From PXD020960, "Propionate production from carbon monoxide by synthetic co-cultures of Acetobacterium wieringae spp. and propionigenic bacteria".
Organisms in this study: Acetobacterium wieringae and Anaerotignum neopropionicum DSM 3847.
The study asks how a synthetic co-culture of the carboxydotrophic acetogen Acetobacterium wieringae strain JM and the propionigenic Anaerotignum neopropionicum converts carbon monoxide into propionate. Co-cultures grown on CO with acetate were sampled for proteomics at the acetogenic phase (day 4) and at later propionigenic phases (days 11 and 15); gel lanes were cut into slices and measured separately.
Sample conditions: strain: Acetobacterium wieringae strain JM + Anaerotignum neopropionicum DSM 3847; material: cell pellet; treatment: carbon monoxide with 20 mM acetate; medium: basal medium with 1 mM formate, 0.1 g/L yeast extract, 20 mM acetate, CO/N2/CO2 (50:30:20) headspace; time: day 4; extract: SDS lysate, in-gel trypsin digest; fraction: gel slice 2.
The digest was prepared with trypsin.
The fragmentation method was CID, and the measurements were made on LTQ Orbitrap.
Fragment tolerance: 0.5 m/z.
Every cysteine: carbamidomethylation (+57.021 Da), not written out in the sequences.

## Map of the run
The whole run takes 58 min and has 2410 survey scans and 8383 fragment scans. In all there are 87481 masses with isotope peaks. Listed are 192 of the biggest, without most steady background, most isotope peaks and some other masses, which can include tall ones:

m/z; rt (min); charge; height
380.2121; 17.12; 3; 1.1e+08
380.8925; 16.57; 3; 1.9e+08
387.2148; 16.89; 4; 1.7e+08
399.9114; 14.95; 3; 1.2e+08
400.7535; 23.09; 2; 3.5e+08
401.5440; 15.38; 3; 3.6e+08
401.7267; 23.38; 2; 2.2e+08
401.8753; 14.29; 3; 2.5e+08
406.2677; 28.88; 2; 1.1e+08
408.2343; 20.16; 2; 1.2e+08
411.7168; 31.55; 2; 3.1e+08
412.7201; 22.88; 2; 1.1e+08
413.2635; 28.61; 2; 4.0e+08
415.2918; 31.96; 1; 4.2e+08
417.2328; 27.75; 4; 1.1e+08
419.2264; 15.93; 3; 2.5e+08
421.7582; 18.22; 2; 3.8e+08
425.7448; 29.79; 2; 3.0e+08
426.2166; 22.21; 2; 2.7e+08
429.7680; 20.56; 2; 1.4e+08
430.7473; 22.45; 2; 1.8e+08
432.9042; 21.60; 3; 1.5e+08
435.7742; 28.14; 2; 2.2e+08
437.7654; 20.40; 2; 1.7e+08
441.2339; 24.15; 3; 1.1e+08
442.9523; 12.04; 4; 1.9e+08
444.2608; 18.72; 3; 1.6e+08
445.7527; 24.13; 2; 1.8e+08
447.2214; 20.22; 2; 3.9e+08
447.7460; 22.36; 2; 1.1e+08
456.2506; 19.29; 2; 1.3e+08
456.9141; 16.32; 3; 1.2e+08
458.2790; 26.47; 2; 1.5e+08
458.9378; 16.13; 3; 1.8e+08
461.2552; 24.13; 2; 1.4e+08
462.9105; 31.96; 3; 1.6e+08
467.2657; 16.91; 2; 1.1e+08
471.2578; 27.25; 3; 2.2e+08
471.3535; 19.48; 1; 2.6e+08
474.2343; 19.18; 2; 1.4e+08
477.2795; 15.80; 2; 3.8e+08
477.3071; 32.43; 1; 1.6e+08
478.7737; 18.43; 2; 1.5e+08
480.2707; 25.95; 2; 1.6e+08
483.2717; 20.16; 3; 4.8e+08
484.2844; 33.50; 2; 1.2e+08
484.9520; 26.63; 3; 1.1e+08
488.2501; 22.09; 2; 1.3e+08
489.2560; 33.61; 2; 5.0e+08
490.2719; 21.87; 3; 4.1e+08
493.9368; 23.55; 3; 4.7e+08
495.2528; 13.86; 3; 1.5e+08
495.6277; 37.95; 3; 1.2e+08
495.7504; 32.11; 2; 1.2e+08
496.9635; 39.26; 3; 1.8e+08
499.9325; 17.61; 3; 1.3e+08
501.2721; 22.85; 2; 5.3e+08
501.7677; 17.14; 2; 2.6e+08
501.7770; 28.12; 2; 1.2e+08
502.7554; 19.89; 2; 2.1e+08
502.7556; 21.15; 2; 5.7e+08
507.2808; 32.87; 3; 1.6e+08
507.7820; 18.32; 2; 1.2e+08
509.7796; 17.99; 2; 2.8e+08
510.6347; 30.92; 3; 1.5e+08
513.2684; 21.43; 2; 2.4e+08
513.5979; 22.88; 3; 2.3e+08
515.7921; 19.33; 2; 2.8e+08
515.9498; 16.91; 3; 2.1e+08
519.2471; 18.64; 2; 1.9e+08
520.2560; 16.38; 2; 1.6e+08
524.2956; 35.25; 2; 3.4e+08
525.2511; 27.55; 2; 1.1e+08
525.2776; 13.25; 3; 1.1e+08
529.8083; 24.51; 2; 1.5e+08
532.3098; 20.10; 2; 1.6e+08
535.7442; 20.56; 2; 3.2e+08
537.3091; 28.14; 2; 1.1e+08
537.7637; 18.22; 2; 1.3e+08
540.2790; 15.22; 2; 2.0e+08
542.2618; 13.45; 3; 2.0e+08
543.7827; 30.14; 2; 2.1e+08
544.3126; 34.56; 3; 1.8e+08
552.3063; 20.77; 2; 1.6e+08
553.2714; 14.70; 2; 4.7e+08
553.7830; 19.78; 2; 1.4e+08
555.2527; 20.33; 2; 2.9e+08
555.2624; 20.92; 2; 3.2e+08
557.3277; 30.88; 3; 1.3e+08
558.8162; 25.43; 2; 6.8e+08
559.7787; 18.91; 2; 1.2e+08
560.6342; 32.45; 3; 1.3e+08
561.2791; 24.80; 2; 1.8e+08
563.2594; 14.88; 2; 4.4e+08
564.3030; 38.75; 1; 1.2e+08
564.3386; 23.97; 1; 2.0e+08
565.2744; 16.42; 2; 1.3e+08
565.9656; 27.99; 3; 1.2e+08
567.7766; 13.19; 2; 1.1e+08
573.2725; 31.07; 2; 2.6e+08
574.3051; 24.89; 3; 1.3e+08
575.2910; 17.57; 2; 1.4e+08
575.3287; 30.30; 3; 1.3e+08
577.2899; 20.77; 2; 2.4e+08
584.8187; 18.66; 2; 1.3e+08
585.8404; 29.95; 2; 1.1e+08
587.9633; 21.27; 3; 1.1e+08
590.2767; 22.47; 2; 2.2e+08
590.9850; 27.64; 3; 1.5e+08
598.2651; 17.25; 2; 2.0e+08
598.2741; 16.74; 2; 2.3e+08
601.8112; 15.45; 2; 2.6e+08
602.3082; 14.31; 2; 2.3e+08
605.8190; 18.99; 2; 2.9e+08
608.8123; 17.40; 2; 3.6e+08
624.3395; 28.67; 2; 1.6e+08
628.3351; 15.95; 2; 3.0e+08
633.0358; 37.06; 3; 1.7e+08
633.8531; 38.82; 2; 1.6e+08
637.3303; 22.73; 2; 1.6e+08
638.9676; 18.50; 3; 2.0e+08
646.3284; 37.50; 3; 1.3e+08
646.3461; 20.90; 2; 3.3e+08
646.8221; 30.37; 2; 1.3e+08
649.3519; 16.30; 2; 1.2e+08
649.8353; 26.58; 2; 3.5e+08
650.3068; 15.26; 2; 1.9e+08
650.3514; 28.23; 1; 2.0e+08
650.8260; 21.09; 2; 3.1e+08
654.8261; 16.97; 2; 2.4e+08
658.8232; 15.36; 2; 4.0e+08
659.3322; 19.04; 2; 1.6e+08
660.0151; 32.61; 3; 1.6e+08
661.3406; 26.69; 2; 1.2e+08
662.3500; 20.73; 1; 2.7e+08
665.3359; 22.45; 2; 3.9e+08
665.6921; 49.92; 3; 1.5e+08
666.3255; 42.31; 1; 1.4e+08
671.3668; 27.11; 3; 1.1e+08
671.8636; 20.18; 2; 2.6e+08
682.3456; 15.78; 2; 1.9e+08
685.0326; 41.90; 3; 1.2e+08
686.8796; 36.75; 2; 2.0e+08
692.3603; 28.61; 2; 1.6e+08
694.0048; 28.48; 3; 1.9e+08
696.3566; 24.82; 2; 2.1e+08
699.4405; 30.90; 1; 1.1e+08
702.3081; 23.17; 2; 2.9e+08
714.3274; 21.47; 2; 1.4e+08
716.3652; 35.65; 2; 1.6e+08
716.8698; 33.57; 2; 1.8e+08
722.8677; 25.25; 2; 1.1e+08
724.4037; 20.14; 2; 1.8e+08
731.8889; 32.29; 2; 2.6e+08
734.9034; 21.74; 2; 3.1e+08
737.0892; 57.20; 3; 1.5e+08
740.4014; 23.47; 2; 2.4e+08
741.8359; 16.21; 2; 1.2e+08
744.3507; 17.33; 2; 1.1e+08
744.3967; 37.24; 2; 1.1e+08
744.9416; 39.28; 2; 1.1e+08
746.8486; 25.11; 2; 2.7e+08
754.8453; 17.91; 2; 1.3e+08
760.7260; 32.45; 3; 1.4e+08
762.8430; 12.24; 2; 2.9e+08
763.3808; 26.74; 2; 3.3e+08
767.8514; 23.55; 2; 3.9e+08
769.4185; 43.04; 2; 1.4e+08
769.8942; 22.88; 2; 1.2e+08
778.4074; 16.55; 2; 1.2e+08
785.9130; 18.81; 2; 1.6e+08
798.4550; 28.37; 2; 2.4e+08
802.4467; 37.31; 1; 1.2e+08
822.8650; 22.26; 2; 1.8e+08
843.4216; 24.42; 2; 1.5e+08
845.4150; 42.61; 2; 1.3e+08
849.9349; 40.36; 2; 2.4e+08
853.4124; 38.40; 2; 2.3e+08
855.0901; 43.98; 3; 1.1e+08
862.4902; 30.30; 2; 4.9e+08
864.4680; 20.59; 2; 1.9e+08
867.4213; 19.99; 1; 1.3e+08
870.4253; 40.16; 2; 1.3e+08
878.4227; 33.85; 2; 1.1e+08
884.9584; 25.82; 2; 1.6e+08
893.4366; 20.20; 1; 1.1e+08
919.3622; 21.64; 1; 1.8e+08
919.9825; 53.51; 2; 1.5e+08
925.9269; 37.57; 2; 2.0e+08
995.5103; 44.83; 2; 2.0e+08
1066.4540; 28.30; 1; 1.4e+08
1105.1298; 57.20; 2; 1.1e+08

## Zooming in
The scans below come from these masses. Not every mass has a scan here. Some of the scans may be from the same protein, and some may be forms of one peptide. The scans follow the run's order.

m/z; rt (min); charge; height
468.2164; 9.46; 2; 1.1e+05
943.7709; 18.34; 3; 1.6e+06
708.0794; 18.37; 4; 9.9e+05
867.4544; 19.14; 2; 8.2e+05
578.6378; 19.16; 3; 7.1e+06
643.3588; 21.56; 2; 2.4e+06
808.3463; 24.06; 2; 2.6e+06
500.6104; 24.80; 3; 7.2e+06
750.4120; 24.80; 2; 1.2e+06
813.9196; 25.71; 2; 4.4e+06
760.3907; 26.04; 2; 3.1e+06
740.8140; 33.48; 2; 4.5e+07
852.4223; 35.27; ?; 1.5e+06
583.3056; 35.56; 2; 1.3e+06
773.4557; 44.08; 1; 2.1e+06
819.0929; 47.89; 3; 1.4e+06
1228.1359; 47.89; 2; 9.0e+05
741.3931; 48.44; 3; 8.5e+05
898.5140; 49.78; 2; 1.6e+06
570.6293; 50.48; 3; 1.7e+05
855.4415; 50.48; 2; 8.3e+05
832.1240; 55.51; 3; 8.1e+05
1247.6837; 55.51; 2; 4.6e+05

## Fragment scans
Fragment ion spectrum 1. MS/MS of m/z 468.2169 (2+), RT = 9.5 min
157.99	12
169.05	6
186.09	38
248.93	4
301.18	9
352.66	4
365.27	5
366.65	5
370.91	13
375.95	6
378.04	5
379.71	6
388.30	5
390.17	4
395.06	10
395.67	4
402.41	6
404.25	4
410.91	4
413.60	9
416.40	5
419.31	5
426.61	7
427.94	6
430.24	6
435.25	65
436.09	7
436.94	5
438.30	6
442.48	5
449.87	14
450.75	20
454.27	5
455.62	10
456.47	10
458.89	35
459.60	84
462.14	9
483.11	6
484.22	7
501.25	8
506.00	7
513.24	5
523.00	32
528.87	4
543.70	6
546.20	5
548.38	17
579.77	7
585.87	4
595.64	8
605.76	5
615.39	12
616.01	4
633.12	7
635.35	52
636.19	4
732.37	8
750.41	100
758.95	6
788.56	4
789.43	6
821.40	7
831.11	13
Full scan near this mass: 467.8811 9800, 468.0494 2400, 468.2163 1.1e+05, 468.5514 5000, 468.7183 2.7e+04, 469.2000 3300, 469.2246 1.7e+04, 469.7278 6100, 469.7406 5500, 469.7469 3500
Fragment ions:
mz,ion
435.25,y4
548.38,y5
635.35,y6
750.41,y7
821.40,y8
186.09,b2
301.18,b3
388.30,b4
501.25,b5
789.43,b8
732.37,y7-H2O
169.05,b2-NH3
484.22,b5-NH3
157.99,a2
459.60,prec-H2O^2+
436.09,y4 isotope
636.19,y6 isotope
Plausible peptides:
1) NADSIGCAK: 0.99
Source protein: UPF0210 protein ACWI_17850 (ACWI_17850, A0A1F2PI81)

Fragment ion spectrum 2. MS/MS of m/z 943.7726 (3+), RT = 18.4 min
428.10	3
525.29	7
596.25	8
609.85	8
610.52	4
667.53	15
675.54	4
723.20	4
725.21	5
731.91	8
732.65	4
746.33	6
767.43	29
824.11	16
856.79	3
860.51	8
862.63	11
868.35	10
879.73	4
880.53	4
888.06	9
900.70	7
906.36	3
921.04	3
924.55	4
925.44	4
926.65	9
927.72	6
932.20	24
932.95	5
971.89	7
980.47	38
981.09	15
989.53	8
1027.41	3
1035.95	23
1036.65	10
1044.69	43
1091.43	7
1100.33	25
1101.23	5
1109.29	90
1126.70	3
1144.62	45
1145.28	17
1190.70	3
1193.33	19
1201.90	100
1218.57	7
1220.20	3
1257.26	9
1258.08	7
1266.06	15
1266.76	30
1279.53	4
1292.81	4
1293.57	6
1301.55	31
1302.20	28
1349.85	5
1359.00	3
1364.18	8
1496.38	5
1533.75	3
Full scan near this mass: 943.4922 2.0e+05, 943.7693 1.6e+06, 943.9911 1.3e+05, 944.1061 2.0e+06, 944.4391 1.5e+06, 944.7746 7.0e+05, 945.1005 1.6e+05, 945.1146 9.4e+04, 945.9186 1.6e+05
Fragment ions:
mz,ion
746.33,y7
860.51,y8
989.53,y9
1218.57,y11
609.85,y11^2+
667.53,y12^2+
731.91,y13^2+
1533.75,y14
767.43,y14^2+
824.11,y15^2+
888.06,y16^2+
980.47,y18^2+
1044.69,y19^2+
1109.29,y20^2+
1144.62,y21^2+
1201.90,y22^2+
1266.06,y23^2+
1301.55,y24^2+
868.35,y24^3+
428.10,b4
921.04,b17^2+
1257.26,y23-H2O^2+
525.29,b5-NH3
596.25,b6-NH3
725.21,b7-NH3
1279.53,b12-NH3
1035.95,y19-NH3^2+ or y19-H2O^2+
Plausible peptides:
1) LNAENAEQANQLAEDTKENANQGNSR: 0.99
Source protein: Methyl-accepting chemotaxis protein (LNN31_09650, A0ABY6HC56)

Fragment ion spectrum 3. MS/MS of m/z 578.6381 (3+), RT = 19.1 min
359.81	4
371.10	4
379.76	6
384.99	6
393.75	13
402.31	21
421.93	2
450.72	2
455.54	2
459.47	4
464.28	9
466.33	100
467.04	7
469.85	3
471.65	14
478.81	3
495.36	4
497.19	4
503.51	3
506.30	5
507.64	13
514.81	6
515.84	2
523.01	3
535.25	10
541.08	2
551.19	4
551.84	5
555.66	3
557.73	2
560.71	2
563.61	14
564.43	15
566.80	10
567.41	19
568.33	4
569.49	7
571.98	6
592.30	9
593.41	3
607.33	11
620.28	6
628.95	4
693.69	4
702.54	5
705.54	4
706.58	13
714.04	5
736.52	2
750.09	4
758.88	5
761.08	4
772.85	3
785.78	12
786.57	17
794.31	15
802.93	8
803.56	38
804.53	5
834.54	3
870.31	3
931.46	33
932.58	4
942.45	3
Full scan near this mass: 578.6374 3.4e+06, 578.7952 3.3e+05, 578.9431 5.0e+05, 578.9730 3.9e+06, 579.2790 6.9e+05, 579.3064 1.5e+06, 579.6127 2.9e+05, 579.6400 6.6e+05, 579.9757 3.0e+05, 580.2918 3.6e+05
Fragment ions:
mz,ion
607.33,y5
706.58,y6
834.54,y7
931.46,y8
466.33,y8^2+
592.30,b5
803.56,b7
402.31,b7^2+
564.43,b10^2+
794.31,b14^2+
593.41,b5 isotope
804.53,b7 isotope
932.58,y8 isotope
Plausible peptides:
1) INHLNPNPQVEM(ox)LAK: 0.99
Source protein: cysteine synthase (cysK_1, A0A1F2PKQ1)

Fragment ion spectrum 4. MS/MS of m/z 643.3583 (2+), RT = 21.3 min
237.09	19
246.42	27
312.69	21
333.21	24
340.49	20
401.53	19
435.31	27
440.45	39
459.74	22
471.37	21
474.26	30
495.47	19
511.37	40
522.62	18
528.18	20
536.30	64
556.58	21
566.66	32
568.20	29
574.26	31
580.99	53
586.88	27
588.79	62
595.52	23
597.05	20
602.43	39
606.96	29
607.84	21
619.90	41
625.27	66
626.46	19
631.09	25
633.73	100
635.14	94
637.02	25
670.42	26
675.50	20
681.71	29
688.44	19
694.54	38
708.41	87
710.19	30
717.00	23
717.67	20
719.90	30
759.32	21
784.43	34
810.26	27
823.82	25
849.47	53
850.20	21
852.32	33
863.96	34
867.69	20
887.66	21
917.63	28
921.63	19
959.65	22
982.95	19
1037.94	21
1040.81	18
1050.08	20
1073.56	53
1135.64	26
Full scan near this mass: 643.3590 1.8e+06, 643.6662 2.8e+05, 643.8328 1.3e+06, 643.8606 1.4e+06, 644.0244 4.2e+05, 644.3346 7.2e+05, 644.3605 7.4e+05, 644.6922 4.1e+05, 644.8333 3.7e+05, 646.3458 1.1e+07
Fragment ions: no assignments
Plausible peptides: unidentified

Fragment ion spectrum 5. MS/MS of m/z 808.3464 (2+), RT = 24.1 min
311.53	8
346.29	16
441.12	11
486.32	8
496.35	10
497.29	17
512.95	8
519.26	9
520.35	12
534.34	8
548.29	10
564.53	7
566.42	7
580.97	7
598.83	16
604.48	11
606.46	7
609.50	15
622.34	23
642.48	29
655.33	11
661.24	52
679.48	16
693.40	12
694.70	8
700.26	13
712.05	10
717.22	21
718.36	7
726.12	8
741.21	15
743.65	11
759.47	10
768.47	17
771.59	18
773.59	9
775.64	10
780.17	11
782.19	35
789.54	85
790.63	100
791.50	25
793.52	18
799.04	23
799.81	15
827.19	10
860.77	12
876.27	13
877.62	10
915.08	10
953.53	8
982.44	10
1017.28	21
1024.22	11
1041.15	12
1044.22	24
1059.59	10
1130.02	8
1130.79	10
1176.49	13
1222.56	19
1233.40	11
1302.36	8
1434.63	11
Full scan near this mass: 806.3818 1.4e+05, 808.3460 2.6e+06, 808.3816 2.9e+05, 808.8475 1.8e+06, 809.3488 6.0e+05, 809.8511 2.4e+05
Fragment ions: no assignments
Plausible peptides: no confident match

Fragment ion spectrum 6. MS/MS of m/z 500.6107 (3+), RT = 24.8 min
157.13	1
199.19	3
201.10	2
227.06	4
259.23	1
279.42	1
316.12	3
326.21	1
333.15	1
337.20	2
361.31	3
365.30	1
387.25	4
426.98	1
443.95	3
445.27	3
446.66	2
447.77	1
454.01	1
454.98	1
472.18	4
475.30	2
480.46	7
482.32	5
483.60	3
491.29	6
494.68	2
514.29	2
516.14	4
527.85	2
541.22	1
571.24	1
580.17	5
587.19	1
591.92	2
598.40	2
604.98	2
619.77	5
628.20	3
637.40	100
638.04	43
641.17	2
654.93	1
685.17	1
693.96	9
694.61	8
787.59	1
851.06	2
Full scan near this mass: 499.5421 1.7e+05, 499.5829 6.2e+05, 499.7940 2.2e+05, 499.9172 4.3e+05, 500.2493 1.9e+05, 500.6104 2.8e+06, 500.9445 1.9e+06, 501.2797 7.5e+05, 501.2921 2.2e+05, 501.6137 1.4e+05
Fragment ions:
mz,ion
480.46,y8^2+
637.40,y11^2+
693.96,y12^2+
227.06,b2
316.12,y3-NH3
199.19,a2
Plausible peptides:
1) IIDQAEIDRLSAR: 0.99
Source protein: DUF342 domain-containing protein (FXB42_08680, A0A5D0WNQ3)

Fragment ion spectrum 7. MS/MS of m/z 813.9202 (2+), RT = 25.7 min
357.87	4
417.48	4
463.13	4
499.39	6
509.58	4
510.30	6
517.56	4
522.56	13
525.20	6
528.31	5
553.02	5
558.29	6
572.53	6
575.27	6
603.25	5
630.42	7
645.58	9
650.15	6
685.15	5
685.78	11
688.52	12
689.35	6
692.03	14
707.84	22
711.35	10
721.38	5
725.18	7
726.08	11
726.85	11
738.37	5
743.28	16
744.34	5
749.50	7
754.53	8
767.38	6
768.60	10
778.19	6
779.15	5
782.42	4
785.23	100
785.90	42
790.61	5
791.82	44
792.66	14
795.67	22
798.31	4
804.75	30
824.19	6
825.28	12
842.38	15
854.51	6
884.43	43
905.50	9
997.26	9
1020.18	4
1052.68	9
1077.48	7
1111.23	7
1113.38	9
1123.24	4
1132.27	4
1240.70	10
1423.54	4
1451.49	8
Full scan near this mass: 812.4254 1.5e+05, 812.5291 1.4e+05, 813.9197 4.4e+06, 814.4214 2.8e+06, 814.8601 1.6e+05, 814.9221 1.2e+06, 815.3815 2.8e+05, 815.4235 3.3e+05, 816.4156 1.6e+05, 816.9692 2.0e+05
Fragment ions:
mz,ion
575.27,y5
688.52,y6
785.23,y7
884.43,y8
997.26,y9
499.39,y9^2+
1240.70,y11
630.42,b6
743.28,b7
842.38,b8
1052.68,b10
558.29,y5-NH3
767.38,y7-H2O
725.18,b7-H2O
825.28,b8-NH3
804.75,prec-H2O^2+
689.35,y6 isotope
744.34,b7 isotope
Plausible peptides:
1) LSDAENIVPLANNEK: 0.99
Source protein: GNAT family N-acetyltransferase (ydaF_4, A0A1F2PFF7)

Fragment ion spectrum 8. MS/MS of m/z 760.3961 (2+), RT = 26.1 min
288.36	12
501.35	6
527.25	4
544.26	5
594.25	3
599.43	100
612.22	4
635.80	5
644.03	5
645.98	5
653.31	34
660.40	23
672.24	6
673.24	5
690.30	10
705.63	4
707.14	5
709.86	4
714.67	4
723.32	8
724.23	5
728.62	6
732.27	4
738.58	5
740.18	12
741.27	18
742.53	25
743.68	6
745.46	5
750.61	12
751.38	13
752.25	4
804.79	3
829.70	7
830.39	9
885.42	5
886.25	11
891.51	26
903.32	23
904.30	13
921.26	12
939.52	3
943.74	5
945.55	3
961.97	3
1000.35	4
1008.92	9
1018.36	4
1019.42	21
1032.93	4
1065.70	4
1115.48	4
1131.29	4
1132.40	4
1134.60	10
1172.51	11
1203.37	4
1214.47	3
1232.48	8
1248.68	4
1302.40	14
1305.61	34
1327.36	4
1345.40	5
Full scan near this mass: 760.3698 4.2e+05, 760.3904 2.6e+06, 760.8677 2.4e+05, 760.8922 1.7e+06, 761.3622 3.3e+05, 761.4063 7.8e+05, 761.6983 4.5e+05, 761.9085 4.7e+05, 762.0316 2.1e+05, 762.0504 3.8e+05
Fragment ions:
mz,ion
288.36,y2
599.43,y5
891.51,y7
1019.42,y8
1134.60,y9
1248.68,y10
1305.61,y11
653.31,y11^2+
709.86,y12^2+
921.26,b8
1018.36,b9
1232.48,b11
745.46,y6-NH3
612.22,b6-NH3
740.18,b7-H2O
741.27,b7-NH3
903.32,b8-H2O
1000.35,b9-H2O
1214.47,b11-H2O
751.38,prec-H2O^2+
904.30,b8-H2O isotope
Plausible peptides:
1) TIGNDQEYPTIIR: 0.99
Source protein: DUF342 domain-containing protein (FXB42_08680, A0A5D0WNQ3)

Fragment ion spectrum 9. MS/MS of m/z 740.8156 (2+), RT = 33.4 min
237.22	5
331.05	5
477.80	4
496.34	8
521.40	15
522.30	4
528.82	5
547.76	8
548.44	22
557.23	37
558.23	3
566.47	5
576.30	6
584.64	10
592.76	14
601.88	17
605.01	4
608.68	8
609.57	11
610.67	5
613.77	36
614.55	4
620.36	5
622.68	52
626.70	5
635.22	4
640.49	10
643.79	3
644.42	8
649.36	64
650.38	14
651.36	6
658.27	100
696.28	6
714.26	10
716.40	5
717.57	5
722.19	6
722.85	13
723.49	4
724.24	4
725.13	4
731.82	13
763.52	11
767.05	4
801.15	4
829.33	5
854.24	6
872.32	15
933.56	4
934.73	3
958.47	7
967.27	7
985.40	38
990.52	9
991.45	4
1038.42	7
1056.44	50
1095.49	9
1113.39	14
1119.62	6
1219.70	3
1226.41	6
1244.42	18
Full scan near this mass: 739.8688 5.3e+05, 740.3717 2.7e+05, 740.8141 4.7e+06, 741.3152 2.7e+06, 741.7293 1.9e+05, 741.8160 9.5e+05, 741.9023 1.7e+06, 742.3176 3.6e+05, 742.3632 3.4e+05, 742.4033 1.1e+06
Fragment ions: no assignments
Plausible peptides: none found

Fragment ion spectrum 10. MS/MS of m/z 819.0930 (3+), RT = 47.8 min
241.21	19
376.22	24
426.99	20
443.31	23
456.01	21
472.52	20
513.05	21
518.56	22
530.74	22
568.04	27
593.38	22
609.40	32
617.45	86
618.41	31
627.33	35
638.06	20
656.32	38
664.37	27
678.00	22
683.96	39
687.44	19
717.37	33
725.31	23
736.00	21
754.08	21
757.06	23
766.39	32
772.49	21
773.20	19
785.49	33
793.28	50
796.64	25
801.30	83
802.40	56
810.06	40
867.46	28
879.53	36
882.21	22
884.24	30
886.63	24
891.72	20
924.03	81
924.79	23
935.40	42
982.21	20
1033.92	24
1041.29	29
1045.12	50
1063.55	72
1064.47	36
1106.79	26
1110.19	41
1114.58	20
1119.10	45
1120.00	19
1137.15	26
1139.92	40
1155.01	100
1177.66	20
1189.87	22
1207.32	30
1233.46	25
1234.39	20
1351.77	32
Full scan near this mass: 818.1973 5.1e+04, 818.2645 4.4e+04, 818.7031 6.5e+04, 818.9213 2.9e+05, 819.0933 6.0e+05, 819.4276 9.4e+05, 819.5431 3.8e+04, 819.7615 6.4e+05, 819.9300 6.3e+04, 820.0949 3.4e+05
Fragment ions:
mz,ion
609.40,y5
772.49,y6
886.63,y7
1114.58,y9
766.39,y14^2+
879.53,y16^2+
785.49,b16^2+
924.03,b18^2+
1155.01,b22^2+
593.38,b6-H2O
Plausible peptides:
1) ISVTPISLIAGSSDDLNYVEYAK: 0.90
Source protein: UPF0210 protein ACWI_17850 (ACWI_17850, A0A1F2PI81)

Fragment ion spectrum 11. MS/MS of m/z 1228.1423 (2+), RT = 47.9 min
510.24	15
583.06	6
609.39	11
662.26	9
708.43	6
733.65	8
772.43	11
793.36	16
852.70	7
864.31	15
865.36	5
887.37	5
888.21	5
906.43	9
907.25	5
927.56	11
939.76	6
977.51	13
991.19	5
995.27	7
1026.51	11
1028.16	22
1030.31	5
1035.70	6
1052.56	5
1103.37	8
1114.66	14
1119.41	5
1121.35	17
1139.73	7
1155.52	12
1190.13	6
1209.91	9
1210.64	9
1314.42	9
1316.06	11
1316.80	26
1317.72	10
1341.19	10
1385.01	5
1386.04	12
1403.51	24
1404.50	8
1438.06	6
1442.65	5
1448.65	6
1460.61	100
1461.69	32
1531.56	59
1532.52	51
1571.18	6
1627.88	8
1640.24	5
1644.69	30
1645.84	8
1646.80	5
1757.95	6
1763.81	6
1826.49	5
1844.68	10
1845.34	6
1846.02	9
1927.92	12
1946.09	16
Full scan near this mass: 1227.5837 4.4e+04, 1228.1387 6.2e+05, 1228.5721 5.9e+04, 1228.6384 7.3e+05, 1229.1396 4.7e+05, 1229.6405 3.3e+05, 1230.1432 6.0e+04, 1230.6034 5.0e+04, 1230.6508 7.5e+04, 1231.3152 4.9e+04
The same neutral mass as scan 10, at another charge and at about the same time. The peaks in common include that scan's y5, y6 and y9.
Fragment ions:
mz,ion
510.24,y4
609.39,y5
772.43,y6
1114.66,y9
1316.80,y11
1403.51,y12
1460.61,y13
1531.56,y14
1644.69,y15
1757.95,y16
1844.68,y17
1028.16,y19^2+
1052.56,b11
1139.73,b12
1946.09,b19
1442.65,y13-H2O
1627.88,y15-NH3
793.36,b8-H2O
906.43,b9-H2O
977.51,b10-H2O
1927.92,b19-H2O
907.25,b9-H2O isotope
1317.72,y11 isotope
1404.50,y12 isotope
1461.69,y13 isotope
1532.52,y14 isotope
1645.84,y15 isotope
Plausible peptides:
1) ISVTPISLIAGSSDDLNYVEYAK: 0.99
Source protein: UPF0210 protein ACWI_17850 (ACWI_17850, A0A1F2PI81)

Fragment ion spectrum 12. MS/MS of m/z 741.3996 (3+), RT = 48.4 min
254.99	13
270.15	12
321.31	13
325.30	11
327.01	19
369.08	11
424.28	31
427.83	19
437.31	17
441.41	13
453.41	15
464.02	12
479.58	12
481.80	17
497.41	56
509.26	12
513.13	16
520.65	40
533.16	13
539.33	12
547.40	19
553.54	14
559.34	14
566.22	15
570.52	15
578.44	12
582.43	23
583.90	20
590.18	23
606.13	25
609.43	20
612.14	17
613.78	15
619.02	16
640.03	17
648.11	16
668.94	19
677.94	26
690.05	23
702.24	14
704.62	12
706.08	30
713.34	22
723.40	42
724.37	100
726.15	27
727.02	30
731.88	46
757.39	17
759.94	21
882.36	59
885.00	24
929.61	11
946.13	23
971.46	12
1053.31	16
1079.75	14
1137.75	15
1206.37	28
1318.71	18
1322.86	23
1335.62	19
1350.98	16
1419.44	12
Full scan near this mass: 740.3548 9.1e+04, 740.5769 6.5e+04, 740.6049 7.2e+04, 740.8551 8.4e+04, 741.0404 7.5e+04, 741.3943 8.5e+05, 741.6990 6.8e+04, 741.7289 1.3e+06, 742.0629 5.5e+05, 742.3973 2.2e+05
Fragment ions: no assignments
Plausible peptides: none found

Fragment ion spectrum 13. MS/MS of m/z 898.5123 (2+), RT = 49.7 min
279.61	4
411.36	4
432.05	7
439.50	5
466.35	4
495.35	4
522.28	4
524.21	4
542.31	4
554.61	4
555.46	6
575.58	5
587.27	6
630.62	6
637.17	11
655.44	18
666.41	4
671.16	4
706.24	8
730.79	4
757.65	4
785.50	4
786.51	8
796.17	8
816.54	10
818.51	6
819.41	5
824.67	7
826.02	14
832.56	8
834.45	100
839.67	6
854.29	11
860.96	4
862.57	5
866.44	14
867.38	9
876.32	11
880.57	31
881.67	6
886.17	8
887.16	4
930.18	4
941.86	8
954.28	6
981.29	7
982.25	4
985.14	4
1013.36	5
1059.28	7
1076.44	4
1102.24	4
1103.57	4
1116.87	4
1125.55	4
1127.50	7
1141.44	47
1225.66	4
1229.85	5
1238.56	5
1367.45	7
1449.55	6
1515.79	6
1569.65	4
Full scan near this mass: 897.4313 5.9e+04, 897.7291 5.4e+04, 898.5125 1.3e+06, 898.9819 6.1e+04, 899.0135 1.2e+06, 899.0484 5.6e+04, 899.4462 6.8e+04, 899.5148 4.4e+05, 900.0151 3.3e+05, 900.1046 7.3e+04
Fragment ions:
mz,ion
432.05,y4
1141.44,y11
542.31,b5
655.44,b6
866.44,b8
524.21,b5-H2O
637.17,b6-H2O
867.38,b8 isotope
Plausible peptides:
1) LDLSLIPNISNLAEGVK: 0.90
Source protein: Spermidine/putrescine-binding periplasmic protein (potD_2, A0A136WIU5, Anaerotignum neopropionicum)

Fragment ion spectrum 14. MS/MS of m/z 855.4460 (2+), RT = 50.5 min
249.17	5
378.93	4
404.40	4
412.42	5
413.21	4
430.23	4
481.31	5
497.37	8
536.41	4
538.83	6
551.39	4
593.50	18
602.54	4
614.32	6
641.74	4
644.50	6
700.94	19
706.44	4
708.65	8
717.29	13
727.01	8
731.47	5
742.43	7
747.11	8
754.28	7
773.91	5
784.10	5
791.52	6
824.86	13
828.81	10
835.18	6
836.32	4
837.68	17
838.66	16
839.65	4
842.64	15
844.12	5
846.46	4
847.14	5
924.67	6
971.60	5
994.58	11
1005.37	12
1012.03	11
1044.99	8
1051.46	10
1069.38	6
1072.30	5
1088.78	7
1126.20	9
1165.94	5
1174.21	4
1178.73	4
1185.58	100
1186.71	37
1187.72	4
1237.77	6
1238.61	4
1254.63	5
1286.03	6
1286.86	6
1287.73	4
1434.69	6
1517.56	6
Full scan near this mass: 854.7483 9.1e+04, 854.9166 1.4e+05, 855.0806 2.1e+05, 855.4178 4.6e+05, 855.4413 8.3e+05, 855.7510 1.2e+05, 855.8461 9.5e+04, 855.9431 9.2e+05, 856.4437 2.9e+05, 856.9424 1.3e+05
Fragment ions:
mz,ion
731.47,y6
1088.78,y9
1185.58,y10
593.50,y10^2+
1286.86,y11
708.65,y12-H2O^2+
249.17,a2
497.37,a4
1186.71,y10 isotope
1287.73,y11 isotope
Plausible peptides:
1) YLFTPEDLQSILDR: 0.98
Source protein: 33 kDa chaperonin (hslO, A0A5D0WVD7)

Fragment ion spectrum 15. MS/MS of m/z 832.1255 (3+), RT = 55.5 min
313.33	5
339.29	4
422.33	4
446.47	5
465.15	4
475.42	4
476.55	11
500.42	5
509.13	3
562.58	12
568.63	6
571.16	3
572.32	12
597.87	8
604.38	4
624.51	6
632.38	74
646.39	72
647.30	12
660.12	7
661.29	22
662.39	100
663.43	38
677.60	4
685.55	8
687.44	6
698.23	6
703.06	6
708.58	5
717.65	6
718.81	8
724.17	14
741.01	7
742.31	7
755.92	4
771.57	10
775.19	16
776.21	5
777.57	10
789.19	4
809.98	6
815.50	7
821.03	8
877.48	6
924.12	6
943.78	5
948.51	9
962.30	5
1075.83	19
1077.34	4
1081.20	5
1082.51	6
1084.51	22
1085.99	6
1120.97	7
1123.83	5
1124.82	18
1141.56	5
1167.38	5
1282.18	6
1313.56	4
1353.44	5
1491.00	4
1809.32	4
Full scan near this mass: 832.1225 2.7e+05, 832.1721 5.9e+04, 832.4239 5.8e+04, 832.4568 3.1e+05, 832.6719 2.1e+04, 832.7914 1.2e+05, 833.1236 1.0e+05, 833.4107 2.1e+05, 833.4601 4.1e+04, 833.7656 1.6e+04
Fragment ions:
mz,ion
604.38,y6
1141.56,y11
821.03,y16^2+
877.48,y17^2+
1084.51,y21^2+
1082.51,b10
677.60,b13^2+
597.87,y12-H2O^2+
1075.83,b21^2+ or y21-H2O^2+
Plausible peptides:
1) LNVPFGILDLSLAPTPEIGDSVAR: 0.90
Source protein: UPF0210 protein ACWI_17850 (ACWI_17850, A0A1F2PI81)

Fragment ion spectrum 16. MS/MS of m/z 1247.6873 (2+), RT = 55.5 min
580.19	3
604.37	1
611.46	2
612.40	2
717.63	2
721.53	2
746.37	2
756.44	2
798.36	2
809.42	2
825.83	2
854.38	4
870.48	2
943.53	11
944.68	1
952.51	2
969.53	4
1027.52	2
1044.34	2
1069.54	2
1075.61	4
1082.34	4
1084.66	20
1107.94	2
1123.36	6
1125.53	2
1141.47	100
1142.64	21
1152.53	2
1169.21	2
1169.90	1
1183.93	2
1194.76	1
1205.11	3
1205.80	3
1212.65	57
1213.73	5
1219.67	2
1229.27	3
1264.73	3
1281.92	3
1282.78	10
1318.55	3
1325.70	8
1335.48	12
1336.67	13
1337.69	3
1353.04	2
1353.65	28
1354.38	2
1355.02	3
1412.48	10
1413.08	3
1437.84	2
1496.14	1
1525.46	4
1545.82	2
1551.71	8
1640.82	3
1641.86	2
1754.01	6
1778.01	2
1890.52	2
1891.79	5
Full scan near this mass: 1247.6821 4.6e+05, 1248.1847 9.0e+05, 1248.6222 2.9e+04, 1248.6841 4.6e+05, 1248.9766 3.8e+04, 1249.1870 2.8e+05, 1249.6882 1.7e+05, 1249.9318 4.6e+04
Same neutral mass as scan 15, in a different charge state and at about the same time. Recurring here: that scan's b10, y11 and y21^2+.
Fragment ions:
mz,ion
943.53,y9
1141.47,y11
1212.65,y12
1325.70,y13
1412.48,y14
1640.82,y16
1754.01,y17
1084.66,y21^2+
854.38,b8
969.53,b9
1082.34,b10
1282.78,b12
1353.65,b13
1551.71,b15
1123.36,y11-H2O
1264.73,b12-H2O
1335.48,b13-H2O
1336.67,b13-NH3
944.68,y9 isotope
1142.64,y11 isotope
1213.73,y12 isotope
1337.69,b13-NH3 isotope
1641.86,y16 isotope
Plausible peptides:
1) LNVPFGILDLSLAPTPEIGDSVAR: 0.99
Source protein: UPF0210 protein ACWI_17850 (ACWI_17850, A0A1F2PI81)

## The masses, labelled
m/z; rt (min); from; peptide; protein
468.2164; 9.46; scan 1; NADSIGCAK; UPF0210 protein ACWI_17850 (A0A1F2PI81)
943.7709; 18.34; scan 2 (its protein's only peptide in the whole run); LNAENAEQANQLAEDTKENANQGNSR; Methyl-accepting chemotaxis protein (A0ABY6HC56) (rests on one peptide)
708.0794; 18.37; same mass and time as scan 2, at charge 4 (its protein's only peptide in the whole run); LNAENAEQANQLAEDTKENANQGNSR; Methyl-accepting chemotaxis protein (A0ABY6HC56) (rests on one peptide)
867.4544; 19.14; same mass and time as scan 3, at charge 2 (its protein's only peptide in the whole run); INHLNPNPQVEM(ox)LAK; cysteine synthase (A0A1F2PKQ1) (rests on one peptide)
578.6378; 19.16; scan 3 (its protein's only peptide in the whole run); INHLNPNPQVEM(ox)LAK; cysteine synthase (A0A1F2PKQ1) (rests on one peptide)
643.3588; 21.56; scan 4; no label; -
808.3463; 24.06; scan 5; no label; -
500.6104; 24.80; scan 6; IIDQAEIDRLSAR; DUF342 domain-containing protein (A0A5D0WNQ3)
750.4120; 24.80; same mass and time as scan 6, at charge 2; IIDQAEIDRLSAR; DUF342 domain-containing protein (A0A5D0WNQ3)
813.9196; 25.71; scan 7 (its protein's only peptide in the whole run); LSDAENIVPLANNEK; GNAT family N-acetyltransferase (A0A1F2PFF7) (rests on one peptide)
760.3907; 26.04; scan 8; TIGNDQEYPTIIR; DUF342 domain-containing protein (A0A5D0WNQ3)
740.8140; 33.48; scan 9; no label; -
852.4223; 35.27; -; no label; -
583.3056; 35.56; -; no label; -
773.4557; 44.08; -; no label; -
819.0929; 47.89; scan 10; ISVTPISLIAGSSDDLNYVEYAK; UPF0210 protein ACWI_17850 (A0A1F2PI81)
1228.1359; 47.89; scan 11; ISVTPISLIAGSSDDLNYVEYAK; UPF0210 protein ACWI_17850 (A0A1F2PI81)
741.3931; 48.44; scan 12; no label; -
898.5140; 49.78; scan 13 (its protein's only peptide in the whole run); LDLSLIPNISNLAEGVK; Spermidine/putrescine-binding periplasmic protein (A0A136WIU5) (rests on one peptide)
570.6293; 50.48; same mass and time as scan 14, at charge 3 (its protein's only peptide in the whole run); YLFTPEDLQSILDR; hslO (rests on one peptide)
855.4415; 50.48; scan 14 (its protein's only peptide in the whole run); YLFTPEDLQSILDR; hslO (rests on one peptide)
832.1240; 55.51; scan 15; LNVPFGILDLSLAPTPEIGDSVAR; UPF0210 protein ACWI_17850 (A0A1F2PI81)
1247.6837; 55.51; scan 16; LNVPFGILDLSLAPTPEIGDSVAR; UPF0210 protein ACWI_17850 (A0A1F2PI81)

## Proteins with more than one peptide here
- Scans 1, 10, 11, 15 and 16: 3 peptides of UPF0210 protein ACWI_17850 (ACWI_17850, A0A1F2PI81). These scans cover residues 76-98, 178-186 and 265-288 of its 452 residues.
- Scans 6 and 8: 2 peptides of DUF342 domain-containing protein (FXB42_08680, A0A5D0WNQ3). These scans cover residues 323-335 and 341-353 of its 479 residues.